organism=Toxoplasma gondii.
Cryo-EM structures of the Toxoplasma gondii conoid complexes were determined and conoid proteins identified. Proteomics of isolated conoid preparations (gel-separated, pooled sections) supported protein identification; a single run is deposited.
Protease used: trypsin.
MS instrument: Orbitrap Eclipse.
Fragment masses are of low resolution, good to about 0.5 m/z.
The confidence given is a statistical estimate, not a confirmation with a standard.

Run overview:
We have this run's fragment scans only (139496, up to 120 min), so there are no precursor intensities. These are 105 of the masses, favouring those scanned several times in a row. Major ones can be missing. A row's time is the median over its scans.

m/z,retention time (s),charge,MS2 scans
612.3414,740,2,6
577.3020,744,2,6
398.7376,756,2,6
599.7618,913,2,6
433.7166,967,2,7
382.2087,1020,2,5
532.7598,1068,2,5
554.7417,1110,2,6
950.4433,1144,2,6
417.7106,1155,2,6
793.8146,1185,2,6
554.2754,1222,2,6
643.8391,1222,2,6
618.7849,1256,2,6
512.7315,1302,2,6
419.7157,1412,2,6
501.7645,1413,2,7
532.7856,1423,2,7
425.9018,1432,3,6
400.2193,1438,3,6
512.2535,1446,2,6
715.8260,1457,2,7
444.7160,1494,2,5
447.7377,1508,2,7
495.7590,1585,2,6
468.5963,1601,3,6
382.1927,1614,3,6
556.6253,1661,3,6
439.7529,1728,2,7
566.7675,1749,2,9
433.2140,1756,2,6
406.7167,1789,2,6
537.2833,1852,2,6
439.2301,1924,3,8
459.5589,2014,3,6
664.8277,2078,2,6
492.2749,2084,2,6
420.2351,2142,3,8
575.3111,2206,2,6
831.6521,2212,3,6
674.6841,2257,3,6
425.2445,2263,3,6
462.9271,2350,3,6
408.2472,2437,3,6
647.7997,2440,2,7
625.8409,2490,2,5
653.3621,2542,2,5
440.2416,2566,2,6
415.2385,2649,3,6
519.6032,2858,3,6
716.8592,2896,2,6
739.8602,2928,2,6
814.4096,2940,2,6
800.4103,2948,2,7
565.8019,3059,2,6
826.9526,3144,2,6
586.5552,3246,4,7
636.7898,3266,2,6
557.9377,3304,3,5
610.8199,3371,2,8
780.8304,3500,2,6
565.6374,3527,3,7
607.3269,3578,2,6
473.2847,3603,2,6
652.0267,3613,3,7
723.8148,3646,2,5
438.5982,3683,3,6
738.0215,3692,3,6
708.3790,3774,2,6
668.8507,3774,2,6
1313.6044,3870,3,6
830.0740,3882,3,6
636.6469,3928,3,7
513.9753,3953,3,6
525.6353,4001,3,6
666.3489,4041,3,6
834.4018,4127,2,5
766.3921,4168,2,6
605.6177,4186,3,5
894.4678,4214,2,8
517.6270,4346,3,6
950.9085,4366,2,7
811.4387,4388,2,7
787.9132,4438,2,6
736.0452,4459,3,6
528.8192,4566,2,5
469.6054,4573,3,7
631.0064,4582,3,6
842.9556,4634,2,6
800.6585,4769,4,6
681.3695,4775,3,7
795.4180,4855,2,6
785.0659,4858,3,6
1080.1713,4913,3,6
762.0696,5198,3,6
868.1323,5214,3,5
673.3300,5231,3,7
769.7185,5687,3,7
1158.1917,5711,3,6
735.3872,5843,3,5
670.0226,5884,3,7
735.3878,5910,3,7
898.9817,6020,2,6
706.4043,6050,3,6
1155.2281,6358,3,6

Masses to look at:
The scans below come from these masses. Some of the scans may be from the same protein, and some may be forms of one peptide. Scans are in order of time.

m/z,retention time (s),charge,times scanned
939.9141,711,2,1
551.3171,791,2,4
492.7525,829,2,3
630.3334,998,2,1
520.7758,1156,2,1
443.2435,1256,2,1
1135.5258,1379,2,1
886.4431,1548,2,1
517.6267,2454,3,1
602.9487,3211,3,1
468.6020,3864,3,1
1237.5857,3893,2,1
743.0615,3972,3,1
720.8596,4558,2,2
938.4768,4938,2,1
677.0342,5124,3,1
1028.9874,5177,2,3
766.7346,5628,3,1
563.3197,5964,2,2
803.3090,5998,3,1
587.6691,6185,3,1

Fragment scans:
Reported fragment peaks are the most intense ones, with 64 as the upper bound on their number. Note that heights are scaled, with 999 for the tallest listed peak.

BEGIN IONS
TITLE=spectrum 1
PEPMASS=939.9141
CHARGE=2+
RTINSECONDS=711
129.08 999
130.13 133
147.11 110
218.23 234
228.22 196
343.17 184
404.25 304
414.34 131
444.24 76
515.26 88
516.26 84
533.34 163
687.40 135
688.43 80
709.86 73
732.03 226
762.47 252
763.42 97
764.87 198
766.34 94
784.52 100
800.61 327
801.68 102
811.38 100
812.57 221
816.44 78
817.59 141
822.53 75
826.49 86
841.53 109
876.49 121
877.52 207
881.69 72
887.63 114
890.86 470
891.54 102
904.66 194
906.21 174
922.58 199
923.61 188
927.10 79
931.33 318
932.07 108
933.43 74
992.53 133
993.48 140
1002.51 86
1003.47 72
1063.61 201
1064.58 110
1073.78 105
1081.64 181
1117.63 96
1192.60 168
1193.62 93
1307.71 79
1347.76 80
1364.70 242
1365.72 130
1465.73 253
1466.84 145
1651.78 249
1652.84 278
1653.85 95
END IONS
Possible sequences:
#1 VKGETGDEADDTQEGEAK - 99%
Source protein: Endonuclease IV APN (TGME49_288680, S8EZS4)
Marked peaks:
mz,ion
147.11,y1
218.23,y2
404.25,y4
533.34,y5
762.47,y7
877.52,y8
992.53,y9
1063.61,y10
1192.60,y11
1307.71,y12
1364.70,y13
1465.73,y14
1651.78,y16
826.49,y16 2+
890.86,y17 2+
228.22,b2
414.34,b4
687.40,b7
816.44,b8
887.63,b9
444.24,b9 2+
1002.51,b10
1117.63,b11
129.08,y1-H2O
1347.76,y13-NH3
817.59,y16-H2O 2+
881.69,y17-H2O 2+
822.53,b16-H2O 2+
515.26,b5 or y5-H2O
931.33,p-H2O 2+
763.42,y7 13C
1064.58,y10 13C
1193.62,y11 13C
1365.72,y13 13C
1466.84,y14 13C
1652.84,y16 13C

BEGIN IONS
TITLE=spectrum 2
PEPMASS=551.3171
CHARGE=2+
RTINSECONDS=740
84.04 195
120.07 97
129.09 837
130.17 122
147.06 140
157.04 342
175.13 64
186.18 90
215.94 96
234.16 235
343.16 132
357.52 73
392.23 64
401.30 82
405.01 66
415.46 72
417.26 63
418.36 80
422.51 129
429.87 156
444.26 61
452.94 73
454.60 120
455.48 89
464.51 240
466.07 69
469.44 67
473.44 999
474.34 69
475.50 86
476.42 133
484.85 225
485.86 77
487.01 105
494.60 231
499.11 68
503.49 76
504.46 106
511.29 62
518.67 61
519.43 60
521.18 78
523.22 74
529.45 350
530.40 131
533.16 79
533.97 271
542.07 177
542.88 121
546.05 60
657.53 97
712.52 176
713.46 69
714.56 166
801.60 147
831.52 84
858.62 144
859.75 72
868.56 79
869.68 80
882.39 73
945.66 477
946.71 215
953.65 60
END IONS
Possible sequences:
#1 GVSGSGKPVVSK - 99%
Source protein: Endonuclease IV APN (TGME49_288680, S8EZS4)
Marked peaks:
mz,ion
147.06,y1
234.16,y2
529.45,y5
657.53,y6
714.56,y7
801.60,y8
401.30,y8 2+
858.62,y9
429.87,y9 2+
945.66,y10
473.44,y10 2+
157.04,b2
868.56,b10
464.51,y10-H2O 2+
417.26,a6
129.09,a2 or y1-H2O
530.40,y5 13C
859.75,y9 13C
946.71,y10 13C

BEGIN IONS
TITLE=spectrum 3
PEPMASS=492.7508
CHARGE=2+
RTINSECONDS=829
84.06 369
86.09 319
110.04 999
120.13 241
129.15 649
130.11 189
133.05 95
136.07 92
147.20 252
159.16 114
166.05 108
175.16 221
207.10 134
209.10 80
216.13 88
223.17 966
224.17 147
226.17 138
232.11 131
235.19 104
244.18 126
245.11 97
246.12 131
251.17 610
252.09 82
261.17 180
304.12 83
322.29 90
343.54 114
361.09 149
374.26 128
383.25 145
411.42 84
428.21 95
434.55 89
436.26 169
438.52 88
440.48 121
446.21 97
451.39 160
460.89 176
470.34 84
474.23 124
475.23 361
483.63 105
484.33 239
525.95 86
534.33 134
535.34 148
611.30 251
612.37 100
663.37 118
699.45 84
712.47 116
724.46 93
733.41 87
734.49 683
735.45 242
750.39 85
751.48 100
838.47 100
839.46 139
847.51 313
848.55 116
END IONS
Possible sequences:
#1 HIAEC(+57.02)LNK - 99%
Source protein: Endonuclease IV APN (TGME49_288680, S8EZS4)
Marked peaks:
mz,ion
147.20,y1
261.17,y2
374.26,y3
534.33,y4
663.37,y5
734.49,y6
847.51,y7
251.17,b2
322.29,b3
451.39,b4
611.30,b5
724.46,b6
838.47,b7
129.15,y1-H2O
244.18,y2-NH3
223.17,a2
86.09,Imm-L/I
612.37,b5 13C
735.45,y6 13C
848.55,y7 13C

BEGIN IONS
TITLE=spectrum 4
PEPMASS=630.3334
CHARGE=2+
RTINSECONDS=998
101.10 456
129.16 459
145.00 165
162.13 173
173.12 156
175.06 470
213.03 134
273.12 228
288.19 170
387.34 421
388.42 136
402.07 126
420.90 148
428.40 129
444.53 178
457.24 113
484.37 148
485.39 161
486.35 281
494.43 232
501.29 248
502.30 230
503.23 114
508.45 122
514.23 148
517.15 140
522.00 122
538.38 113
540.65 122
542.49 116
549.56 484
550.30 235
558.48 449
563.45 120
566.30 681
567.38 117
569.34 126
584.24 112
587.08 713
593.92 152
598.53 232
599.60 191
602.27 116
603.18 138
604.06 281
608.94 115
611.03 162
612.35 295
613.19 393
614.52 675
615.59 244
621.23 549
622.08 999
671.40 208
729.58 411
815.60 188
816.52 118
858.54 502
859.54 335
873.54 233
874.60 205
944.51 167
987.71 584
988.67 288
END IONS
Possible sequences:
#1 SGQEEDKVVLR - 99%
Source protein: Transcription elongation factor SPT4 (SPT4, A0A125YJM8)
Marked peaks:
mz,ion
175.06,y1
288.19,y2
387.34,y3
486.35,y4
614.52,y5
729.58,y6
858.54,y7
987.71,y8
494.43,y8 2+
558.48,y9 2+
587.08,y10 2+
145.00,b2
273.12,b3
402.07,b4
873.54,b8
514.23,b5-NH3
621.23,p-H2O 2+
388.42,y3 13C
615.59,y5 13C
859.54,y7 13C
988.67,y8 13C

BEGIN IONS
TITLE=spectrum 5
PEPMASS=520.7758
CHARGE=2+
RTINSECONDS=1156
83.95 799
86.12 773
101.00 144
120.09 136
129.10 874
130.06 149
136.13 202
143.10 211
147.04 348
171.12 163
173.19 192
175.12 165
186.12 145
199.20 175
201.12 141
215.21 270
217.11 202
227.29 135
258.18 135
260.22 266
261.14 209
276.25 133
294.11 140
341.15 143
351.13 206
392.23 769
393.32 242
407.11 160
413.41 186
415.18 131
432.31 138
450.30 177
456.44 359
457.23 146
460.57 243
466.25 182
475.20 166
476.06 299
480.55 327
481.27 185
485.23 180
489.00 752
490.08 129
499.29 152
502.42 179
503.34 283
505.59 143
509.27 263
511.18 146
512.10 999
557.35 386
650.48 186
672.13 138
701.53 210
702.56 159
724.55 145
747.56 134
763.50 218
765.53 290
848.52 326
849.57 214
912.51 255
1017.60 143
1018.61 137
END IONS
Possible sequences:
#1 KFDSIVGM(+15.99)K - 99%
Source protein: Endonuclease IV APN (TGME49_288680, S8EZS4)
Marked peaks:
mz,ion
147.04,y1
294.11,y2
351.13,y3
450.30,y4
650.48,y6
765.53,y7
912.51,y8
276.25,b2
747.56,b7
129.10,y1-H2O
258.18,b2-H2O
101.00,a1
512.10,p-H2O 2+
86.12,Imm-L/I
120.09,Imm-F

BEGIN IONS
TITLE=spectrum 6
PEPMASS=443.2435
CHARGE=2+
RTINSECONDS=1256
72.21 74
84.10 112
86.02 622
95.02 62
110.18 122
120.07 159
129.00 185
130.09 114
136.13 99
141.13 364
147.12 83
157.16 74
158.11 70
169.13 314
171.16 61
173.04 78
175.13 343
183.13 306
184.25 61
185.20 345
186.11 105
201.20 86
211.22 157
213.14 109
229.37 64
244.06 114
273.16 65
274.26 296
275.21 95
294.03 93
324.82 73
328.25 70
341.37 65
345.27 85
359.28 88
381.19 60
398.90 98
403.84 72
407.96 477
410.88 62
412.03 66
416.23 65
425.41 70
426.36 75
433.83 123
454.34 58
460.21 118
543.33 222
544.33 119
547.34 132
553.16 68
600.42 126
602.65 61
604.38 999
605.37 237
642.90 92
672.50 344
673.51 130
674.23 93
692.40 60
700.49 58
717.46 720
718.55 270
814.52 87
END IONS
Possible sequences:
#1 APLGSGLDR - 90%
Source protein: Endonuclease IV APN (TGME49_288680, S8EZS4)
Marked peaks:
mz,ion
175.13,y1
460.21,y4
547.34,y5
274.26,y5 2+
604.38,y6
717.46,y7
359.28,y7 2+
814.52,y8
407.96,y8 2+
169.13,b2
426.36,b5
157.16,y1-H2O
273.16,y2-NH3
700.49,y7-NH3
141.13,a2
86.02,Imm-L/I
605.37,y6 13C
718.55,y7 13C

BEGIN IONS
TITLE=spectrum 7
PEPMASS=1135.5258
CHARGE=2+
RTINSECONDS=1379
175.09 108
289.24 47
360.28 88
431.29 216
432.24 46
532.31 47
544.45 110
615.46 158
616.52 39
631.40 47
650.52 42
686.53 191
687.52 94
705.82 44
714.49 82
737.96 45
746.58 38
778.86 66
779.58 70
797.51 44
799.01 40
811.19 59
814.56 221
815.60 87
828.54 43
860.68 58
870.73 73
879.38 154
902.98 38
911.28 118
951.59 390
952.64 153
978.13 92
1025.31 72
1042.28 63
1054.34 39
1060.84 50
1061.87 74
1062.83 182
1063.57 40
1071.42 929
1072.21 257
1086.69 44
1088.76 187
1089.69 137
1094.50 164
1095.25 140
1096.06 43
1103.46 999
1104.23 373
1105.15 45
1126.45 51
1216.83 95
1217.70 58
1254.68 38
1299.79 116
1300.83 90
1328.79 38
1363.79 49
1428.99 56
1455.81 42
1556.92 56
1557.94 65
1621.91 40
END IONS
Possible sequences: no reliable match

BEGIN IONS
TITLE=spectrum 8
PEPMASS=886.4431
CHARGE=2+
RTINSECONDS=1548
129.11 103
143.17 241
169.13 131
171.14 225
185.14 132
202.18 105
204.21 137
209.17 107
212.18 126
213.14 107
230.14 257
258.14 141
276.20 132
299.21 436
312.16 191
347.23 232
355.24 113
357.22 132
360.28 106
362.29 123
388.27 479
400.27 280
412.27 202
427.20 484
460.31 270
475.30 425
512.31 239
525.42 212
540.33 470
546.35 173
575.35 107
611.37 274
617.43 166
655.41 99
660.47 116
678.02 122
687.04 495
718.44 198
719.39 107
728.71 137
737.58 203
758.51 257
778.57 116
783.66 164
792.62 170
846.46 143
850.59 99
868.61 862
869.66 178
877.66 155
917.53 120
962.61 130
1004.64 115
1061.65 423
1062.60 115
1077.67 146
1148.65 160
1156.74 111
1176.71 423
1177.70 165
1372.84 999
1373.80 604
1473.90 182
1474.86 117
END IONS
Possible sequences:
#1 AVQTPVDGSAQTAASPSGK - 99%
Source protein: WD-40 repeat protein (TGME49_313350, A0A125YN87)
Marked peaks:
mz,ion
204.21,y2
388.27,y4
475.30,y5
546.35,y6
617.43,y7
718.44,y8
846.46,y9
917.53,y10
1004.64,y11
1061.65,y12
1176.71,y13
1372.84,y15
687.04,y15 2+
1473.90,y16
737.58,y16 2+
171.14,b2
299.21,b3
400.27,b4
129.11,y1-H2O
792.62,y17-H2O 2+
143.17,a2
877.66,p-H2O 2+
719.39,y8 13C
1062.60,y12 13C
1177.70,y13 13C
1373.80,y15 13C
1474.86,y16 13C

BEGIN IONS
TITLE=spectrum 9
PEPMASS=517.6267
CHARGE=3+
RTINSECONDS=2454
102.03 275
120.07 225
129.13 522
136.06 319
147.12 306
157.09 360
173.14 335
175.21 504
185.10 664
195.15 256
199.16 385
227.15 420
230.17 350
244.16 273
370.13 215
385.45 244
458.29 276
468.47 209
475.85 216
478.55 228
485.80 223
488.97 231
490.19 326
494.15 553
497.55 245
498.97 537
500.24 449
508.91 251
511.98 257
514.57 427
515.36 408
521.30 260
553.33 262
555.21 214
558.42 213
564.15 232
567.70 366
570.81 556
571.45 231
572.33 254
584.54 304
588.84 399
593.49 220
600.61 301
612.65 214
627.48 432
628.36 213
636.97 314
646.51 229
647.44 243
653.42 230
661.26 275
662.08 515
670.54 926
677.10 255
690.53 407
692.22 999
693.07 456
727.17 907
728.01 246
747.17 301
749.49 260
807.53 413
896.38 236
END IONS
Possible sequences:
#1 APEILASREPAQLR - 90%
Source protein: Uncharacterized protein (TGME49_285250, A0A125YR93)
Marked peaks:
mz,ion
175.21,y1
244.16,y4 2+
584.54,y5
514.57,y9 2+
570.81,y10 2+
627.48,y11 2+
692.22,y12 2+
494.15,y13 3+
157.09,y1-H2O
511.98,p-H2O 3+

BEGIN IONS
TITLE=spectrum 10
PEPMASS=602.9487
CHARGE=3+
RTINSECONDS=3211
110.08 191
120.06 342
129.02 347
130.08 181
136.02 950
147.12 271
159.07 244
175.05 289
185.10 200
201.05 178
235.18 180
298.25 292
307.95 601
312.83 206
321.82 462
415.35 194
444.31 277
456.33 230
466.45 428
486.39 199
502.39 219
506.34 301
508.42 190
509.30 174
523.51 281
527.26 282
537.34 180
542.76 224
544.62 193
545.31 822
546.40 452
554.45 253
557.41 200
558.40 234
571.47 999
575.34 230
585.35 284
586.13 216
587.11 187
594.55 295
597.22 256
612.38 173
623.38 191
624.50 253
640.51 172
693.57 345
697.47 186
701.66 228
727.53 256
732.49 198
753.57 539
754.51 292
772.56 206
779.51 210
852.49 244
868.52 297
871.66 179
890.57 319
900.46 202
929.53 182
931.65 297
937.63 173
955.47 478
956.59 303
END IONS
Possible sequences:
#1 RWDSPPISDESADGFK - 99%
Source protein: Endonuclease IV APN (TGME49_288680, S8EZS4)
Marked peaks:
mz,ion
147.12,y1
466.45,y4
537.34,y5
624.50,y6
753.57,y7
868.52,y8
955.47,y9
545.31,b4
321.82,b5 2+
852.49,b7
597.22,p-H2O 3+
120.06,Imm-F
159.07,Imm-W
754.51,y7 13C
956.59,y9 13C

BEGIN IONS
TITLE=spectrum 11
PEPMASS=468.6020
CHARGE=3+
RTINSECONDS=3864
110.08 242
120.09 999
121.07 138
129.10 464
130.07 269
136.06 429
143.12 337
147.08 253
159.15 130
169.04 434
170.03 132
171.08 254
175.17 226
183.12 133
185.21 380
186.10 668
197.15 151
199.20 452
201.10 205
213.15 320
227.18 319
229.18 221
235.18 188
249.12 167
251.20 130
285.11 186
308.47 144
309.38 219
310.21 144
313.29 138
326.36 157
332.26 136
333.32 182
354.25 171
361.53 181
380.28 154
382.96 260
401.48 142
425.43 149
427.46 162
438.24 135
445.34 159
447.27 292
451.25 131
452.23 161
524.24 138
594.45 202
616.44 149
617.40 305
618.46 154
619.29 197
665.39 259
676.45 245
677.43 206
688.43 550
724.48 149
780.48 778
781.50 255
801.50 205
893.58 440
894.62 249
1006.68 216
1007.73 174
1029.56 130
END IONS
Possible sequences:
#1 GQVLLIDAFDGKK - 99%
Source protein: WD-40 repeat protein (TGME49_313350, A0A125YN87)
Marked peaks:
mz,ion
147.08,y1
332.26,y3
447.27,y4
594.45,y5
665.39,y6
333.32,y6 2+
780.48,y7
893.58,y8
1006.68,y9
186.10,b2
285.11,b3
143.12,b3 2+
129.10,y1-H2O
169.04,b2-NH3
380.28,b4-H2O
120.09,Imm-F
781.50,y7 13C
894.62,y8 13C
1007.73,y9 13C

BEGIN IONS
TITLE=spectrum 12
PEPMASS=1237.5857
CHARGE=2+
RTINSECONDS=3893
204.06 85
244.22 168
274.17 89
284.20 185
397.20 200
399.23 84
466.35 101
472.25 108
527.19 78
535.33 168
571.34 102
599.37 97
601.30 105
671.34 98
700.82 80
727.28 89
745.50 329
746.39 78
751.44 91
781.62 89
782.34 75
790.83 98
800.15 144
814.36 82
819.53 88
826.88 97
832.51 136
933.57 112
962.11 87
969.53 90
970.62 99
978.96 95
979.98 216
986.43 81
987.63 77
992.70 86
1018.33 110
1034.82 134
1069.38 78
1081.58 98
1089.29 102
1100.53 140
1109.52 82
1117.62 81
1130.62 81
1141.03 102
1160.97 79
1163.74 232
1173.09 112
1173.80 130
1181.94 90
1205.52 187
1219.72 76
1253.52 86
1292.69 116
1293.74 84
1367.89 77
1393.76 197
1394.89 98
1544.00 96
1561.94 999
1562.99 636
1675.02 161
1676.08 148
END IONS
Possible sequences:
#1 DQADSPGELPATEETTSPISSVSR - 99%
Source protein: Endonuclease IV APN (TGME49_288680, S8EZS4)
Marked peaks:
mz,ion
535.33,y5
745.50,y7
832.51,y8
933.57,y9
1163.74,y11
1292.69,y12
1393.76,y13
1561.94,y15
781.62,y15 2+
1675.02,y16
244.22,b2
671.34,b7
1081.58,b11
782.34,b8-H2O
746.39,y7 13C
1293.74,y12 13C
1394.89,y13 13C
1562.99,y15 13C
1676.08,y16 13C

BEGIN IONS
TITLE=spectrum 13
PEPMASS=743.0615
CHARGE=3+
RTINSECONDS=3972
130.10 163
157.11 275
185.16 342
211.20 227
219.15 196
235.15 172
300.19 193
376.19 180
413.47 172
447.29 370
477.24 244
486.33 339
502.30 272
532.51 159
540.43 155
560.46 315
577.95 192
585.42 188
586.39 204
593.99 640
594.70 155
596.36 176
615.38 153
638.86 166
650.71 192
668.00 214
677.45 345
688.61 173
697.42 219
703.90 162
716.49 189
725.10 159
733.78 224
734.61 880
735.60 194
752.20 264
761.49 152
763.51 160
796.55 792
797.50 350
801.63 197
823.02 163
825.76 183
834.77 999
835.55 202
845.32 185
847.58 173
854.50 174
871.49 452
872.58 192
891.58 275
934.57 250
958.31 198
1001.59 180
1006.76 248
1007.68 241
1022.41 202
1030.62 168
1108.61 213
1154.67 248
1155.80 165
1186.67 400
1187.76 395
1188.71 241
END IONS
Possible sequences:
#1 RPISGDAVPLLSSSLGAEGGSTR - 99%
Source protein: Membrane protein, putative (TGME49_310000, A0A125YM56)
Marked peaks:
mz,ion
477.24,y5
677.45,y7
734.61,y8
847.58,y9
934.57,y10
1108.61,y12
668.00,y14 2+
801.63,y17 2+
697.42,b7
796.55,b8
447.29,b9 2+
1006.76,b10
560.46,b11 2+
716.49,y15 2+ or y8-H2O
735.60,y8 13C
797.50,b8 13C

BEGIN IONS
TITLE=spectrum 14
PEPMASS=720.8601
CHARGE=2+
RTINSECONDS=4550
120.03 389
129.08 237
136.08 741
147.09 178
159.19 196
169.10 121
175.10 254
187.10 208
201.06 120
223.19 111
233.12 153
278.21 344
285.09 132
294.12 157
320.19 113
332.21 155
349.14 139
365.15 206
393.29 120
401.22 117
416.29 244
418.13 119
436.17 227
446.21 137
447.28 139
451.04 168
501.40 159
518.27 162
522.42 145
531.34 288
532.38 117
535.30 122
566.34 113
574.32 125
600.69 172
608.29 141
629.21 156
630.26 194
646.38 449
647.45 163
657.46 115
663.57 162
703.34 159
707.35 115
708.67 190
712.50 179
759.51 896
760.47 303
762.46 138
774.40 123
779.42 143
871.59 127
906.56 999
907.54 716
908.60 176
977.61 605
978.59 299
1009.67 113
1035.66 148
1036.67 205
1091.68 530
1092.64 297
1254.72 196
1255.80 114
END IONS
Possible sequences:
#1 VSYNAFLDDLQR - 99%
Source protein: Endonuclease IV APN (TGME49_288680, S8EZS4)
Marked peaks:
mz,ion
175.10,y1
416.29,y3
531.34,y4
646.38,y5
759.51,y6
906.56,y7
977.61,y8
1091.68,y9
1254.72,y10
187.10,b2
535.30,b5
169.10,b2-H2O
332.21,b3-H2O
446.21,b4-H2O
447.28,b4-NH3
518.27,b5-NH3
159.19,a2
120.03,Imm-F
136.08,Imm-Y
532.38,y4 13C
647.45,y5 13C
760.47,y6 13C
907.54,y7 13C
978.59,y8 13C
1092.64,y9 13C
1255.80,y10 13C

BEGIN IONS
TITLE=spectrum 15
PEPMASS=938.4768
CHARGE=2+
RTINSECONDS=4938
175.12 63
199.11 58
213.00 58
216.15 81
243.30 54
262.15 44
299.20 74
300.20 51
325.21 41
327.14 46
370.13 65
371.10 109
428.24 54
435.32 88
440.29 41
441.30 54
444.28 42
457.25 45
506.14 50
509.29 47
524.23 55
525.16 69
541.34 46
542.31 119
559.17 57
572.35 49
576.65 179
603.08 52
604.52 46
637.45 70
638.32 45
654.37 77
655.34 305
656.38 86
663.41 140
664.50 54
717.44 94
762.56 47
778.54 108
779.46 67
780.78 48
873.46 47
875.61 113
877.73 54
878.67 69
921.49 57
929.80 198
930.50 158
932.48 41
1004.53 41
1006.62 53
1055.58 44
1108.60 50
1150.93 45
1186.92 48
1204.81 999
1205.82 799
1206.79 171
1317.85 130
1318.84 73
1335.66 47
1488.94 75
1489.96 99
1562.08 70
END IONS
Possible sequences:
#1 QSTAGNLPTEVDEVFLR - 99%
Source protein: Endonuclease IV APN (TGME49_288680, S8EZS4)
Marked peaks:
mz,ion
175.12,y1
435.32,y3
663.41,y5
778.54,y6
877.73,y7
1006.62,y8
1204.81,y10
603.08,y10 2+
1317.85,y11
1488.94,y13
780.78,y14 2+
216.15,b2
559.17,b6
199.11,b2-NH3
299.20,b3-H2O
371.10,b4-NH3
428.24,b5-NH3
541.34,b6-H2O
542.31,b6-NH3
654.37,b7-H2O
655.34,b7-NH3
929.80,p-H2O 2+
656.38,b7-NH3 13C
664.50,y5 13C
779.46,y6 13C
1205.82,y10 13C
1318.84,y11 13C

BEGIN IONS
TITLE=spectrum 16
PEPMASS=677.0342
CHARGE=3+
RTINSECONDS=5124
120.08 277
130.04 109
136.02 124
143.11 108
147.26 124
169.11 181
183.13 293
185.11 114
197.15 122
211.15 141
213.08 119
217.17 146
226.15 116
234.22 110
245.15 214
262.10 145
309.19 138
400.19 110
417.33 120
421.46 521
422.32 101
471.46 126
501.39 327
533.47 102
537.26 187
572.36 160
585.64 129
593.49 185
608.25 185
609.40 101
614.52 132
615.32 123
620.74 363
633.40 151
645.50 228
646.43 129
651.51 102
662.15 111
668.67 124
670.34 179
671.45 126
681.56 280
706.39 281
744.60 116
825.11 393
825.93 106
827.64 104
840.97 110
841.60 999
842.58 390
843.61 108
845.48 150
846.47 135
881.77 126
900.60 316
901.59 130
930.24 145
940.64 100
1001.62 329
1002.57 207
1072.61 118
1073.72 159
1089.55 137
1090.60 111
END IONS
Possible sequences:
#1 VAPLSSLFAAAPAHSFSLSR - 99%
Source protein: Uncharacterized protein (TGME49_205190, S8GDU4)
Marked peaks:
mz,ion
262.10,y2
417.33,y7 2+
1001.62,y9
501.39,y9 2+
1072.61,y10
572.36,y11 2+
608.25,y12 2+
681.56,y13 2+
825.11,y16 2+
881.77,y17 2+
930.24,y18 2+
620.74,y18 3+
245.15,y2-NH3
143.11,a2
537.26,b6-H2O or y10 2+
120.08,Imm-F
1002.57,y9 13C

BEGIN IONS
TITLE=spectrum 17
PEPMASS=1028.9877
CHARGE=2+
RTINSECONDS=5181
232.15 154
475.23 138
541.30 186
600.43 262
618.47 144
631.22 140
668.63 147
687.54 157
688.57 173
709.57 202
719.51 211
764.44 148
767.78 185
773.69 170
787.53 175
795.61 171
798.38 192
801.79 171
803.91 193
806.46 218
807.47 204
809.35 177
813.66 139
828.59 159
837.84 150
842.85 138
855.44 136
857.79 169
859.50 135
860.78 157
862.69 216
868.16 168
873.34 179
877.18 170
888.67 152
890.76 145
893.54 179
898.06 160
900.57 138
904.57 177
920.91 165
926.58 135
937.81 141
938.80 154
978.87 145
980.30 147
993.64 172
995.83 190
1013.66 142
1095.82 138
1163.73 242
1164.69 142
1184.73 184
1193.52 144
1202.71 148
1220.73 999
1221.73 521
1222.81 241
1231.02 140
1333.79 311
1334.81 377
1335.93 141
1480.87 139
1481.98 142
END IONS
Possible sequences: no reliable match

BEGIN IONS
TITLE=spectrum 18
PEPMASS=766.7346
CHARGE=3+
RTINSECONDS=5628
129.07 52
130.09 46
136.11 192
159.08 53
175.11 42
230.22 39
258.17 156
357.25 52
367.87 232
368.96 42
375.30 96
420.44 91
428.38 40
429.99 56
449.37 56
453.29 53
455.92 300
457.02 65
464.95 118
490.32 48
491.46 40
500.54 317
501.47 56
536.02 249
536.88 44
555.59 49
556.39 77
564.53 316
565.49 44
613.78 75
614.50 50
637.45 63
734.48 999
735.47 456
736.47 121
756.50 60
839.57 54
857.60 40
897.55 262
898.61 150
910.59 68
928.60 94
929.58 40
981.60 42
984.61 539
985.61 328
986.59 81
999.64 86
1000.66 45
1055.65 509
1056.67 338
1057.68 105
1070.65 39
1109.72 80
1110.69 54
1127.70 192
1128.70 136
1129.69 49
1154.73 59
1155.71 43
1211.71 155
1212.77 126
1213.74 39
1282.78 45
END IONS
Possible sequences: unassigned

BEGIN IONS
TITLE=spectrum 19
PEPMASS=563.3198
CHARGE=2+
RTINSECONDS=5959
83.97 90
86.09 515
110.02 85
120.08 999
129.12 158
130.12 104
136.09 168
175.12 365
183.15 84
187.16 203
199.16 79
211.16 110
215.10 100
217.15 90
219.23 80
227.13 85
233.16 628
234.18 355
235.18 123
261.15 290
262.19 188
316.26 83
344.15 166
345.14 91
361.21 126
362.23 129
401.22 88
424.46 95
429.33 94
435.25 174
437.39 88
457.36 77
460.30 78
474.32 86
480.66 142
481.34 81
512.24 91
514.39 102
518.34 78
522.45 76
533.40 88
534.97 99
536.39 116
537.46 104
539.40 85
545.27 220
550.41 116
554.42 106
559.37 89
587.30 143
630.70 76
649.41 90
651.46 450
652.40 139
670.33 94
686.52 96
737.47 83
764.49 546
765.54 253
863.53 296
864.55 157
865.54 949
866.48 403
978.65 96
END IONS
Possible sequences:
#1 FLTLTDLFR - 99%
Source protein: Uncharacterized protein (TGME49_285250, A0A125YR93)
Marked peaks:
mz,ion
175.12,y1
435.25,y3
550.41,y4
651.46,y5
764.49,y6
865.54,y7
978.65,y8
261.15,b2
362.23,b3
344.15,b3-H2O
457.36,b4-H2O
233.16,a2
554.42,p-H2O 2+
86.09,Imm-L/I
652.40,y5 13C
765.54,y6 13C
866.48,y7 13C

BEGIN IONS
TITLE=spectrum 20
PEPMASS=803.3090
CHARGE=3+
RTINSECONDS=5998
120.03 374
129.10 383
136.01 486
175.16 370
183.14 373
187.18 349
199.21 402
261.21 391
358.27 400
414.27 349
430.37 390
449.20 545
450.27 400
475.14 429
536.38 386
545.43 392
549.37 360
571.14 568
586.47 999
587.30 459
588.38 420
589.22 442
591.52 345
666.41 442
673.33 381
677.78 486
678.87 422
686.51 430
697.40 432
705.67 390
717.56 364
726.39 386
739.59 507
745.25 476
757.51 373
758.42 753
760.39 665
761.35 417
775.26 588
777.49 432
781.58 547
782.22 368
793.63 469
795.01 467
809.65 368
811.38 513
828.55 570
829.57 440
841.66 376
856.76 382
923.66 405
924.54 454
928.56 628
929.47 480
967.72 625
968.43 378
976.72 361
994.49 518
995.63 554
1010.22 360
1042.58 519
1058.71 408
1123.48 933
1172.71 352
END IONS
Possible sequences: unassigned

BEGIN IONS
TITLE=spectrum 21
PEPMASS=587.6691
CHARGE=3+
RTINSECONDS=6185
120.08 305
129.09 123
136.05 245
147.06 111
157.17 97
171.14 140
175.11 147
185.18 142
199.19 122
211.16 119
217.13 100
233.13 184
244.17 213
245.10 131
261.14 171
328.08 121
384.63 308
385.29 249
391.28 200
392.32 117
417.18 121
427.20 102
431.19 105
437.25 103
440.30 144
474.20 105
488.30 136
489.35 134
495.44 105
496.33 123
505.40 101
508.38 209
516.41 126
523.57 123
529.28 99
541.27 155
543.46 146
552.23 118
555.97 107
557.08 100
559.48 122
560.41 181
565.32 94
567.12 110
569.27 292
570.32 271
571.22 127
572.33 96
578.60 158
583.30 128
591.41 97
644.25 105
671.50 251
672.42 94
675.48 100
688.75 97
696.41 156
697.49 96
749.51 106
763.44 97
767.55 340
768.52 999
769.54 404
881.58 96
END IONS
Possible sequences:
#1 SPVAVELALLPYAYVR - 99%
Source protein: Membrane protein, putative (TGME49_310000, A0A125YM56)
Marked peaks:
mz,ion
175.11,y1
437.25,y3
508.38,y4
671.50,y5
768.52,y6
881.58,y7
185.18,b2
583.30,b6
696.41,b7
767.55,b8
384.63,b8 2+
749.51,b8-H2O
157.17,a2 or y1-H2O
136.05,Imm-Y
672.42,y5 13C
769.54,y6 13C

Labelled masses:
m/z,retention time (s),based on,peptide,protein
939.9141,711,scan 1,VKGETGDEADDTQEGEAK,Endonuclease IV APN (S8EZS4)
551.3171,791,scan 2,GVSGSGKPVVSK,Endonuclease IV APN (S8EZS4)
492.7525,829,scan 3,HIAEC(+57.02)LNK,Endonuclease IV APN (S8EZS4)
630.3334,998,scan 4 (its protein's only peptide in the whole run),SGQEEDKVVLR,SPT4 (rests on one peptide)
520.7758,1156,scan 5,KFDSIVGM(+15.99)K,Endonuclease IV APN (S8EZS4)
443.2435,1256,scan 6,APLGSGLDR,Endonuclease IV APN (S8EZS4)
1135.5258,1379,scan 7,unlabelled,-
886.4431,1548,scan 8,AVQTPVDGSAQTAASPSGK,WD-40 repeat protein (A0A125YN87)
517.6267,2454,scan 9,APEILASREPAQLR,Uncharacterized protein (A0A125YR93)
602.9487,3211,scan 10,RWDSPPISDESADGFK,Endonuclease IV APN (S8EZS4)
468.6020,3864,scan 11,GQVLLIDAFDGKK,WD-40 repeat protein (A0A125YN87)
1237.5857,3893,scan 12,DQADSPGELPATEETTSPISSVSR,Endonuclease IV APN (S8EZS4)
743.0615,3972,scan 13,RPISGDAVPLLSSSLGAEGGSTR,"Membrane protein, putative (A0A125YM56)"
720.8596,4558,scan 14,VSYNAFLDDLQR,Endonuclease IV APN (S8EZS4)
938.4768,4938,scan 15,QSTAGNLPTEVDEVFLR,Endonuclease IV APN (S8EZS4)
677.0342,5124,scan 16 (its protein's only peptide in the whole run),VAPLSSLFAAAPAHSFSLSR,Uncharacterized protein (S8GDU4) (rests on one peptide)
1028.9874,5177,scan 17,unlabelled,-
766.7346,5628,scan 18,unlabelled,-
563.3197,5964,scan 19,FLTLTDLFR,Uncharacterized protein (A0A125YR93)
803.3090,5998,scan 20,unlabelled,-
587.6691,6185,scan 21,SPVAVELALLPYAYVR,"Membrane protein, putative (A0A125YM56)"

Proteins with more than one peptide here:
- Scans 1, 2, 3, 5, 6, 10, 12, 14 and 15: 9 peptides of Endonuclease IV APN (TGME49_288680, S8EZS4). These scans cover residues 227-262, 324-341, 355-371, 417-432, 466-477, 505-512, 582-590 and 602-610 of its 667 residues.
- Scans 8 and 11: 2 peptides of WD-40 repeat protein (TGME49_313350, A0A125YN87). These scans cover residues 284-296 and 355-373 of its 437 residues.
- Scans 9 and 19: 2 peptides of Uncharacterized protein (TGME49_285250, A0A125YR93). These scans cover residues 613-621 and 790-803 of its 1151 residues.
- Scans 13 and 21: 2 peptides of Membrane protein, putative (TGME49_310000, A0A125YM56). These scans cover residues 169-184 and 232-254 of its 719 residues.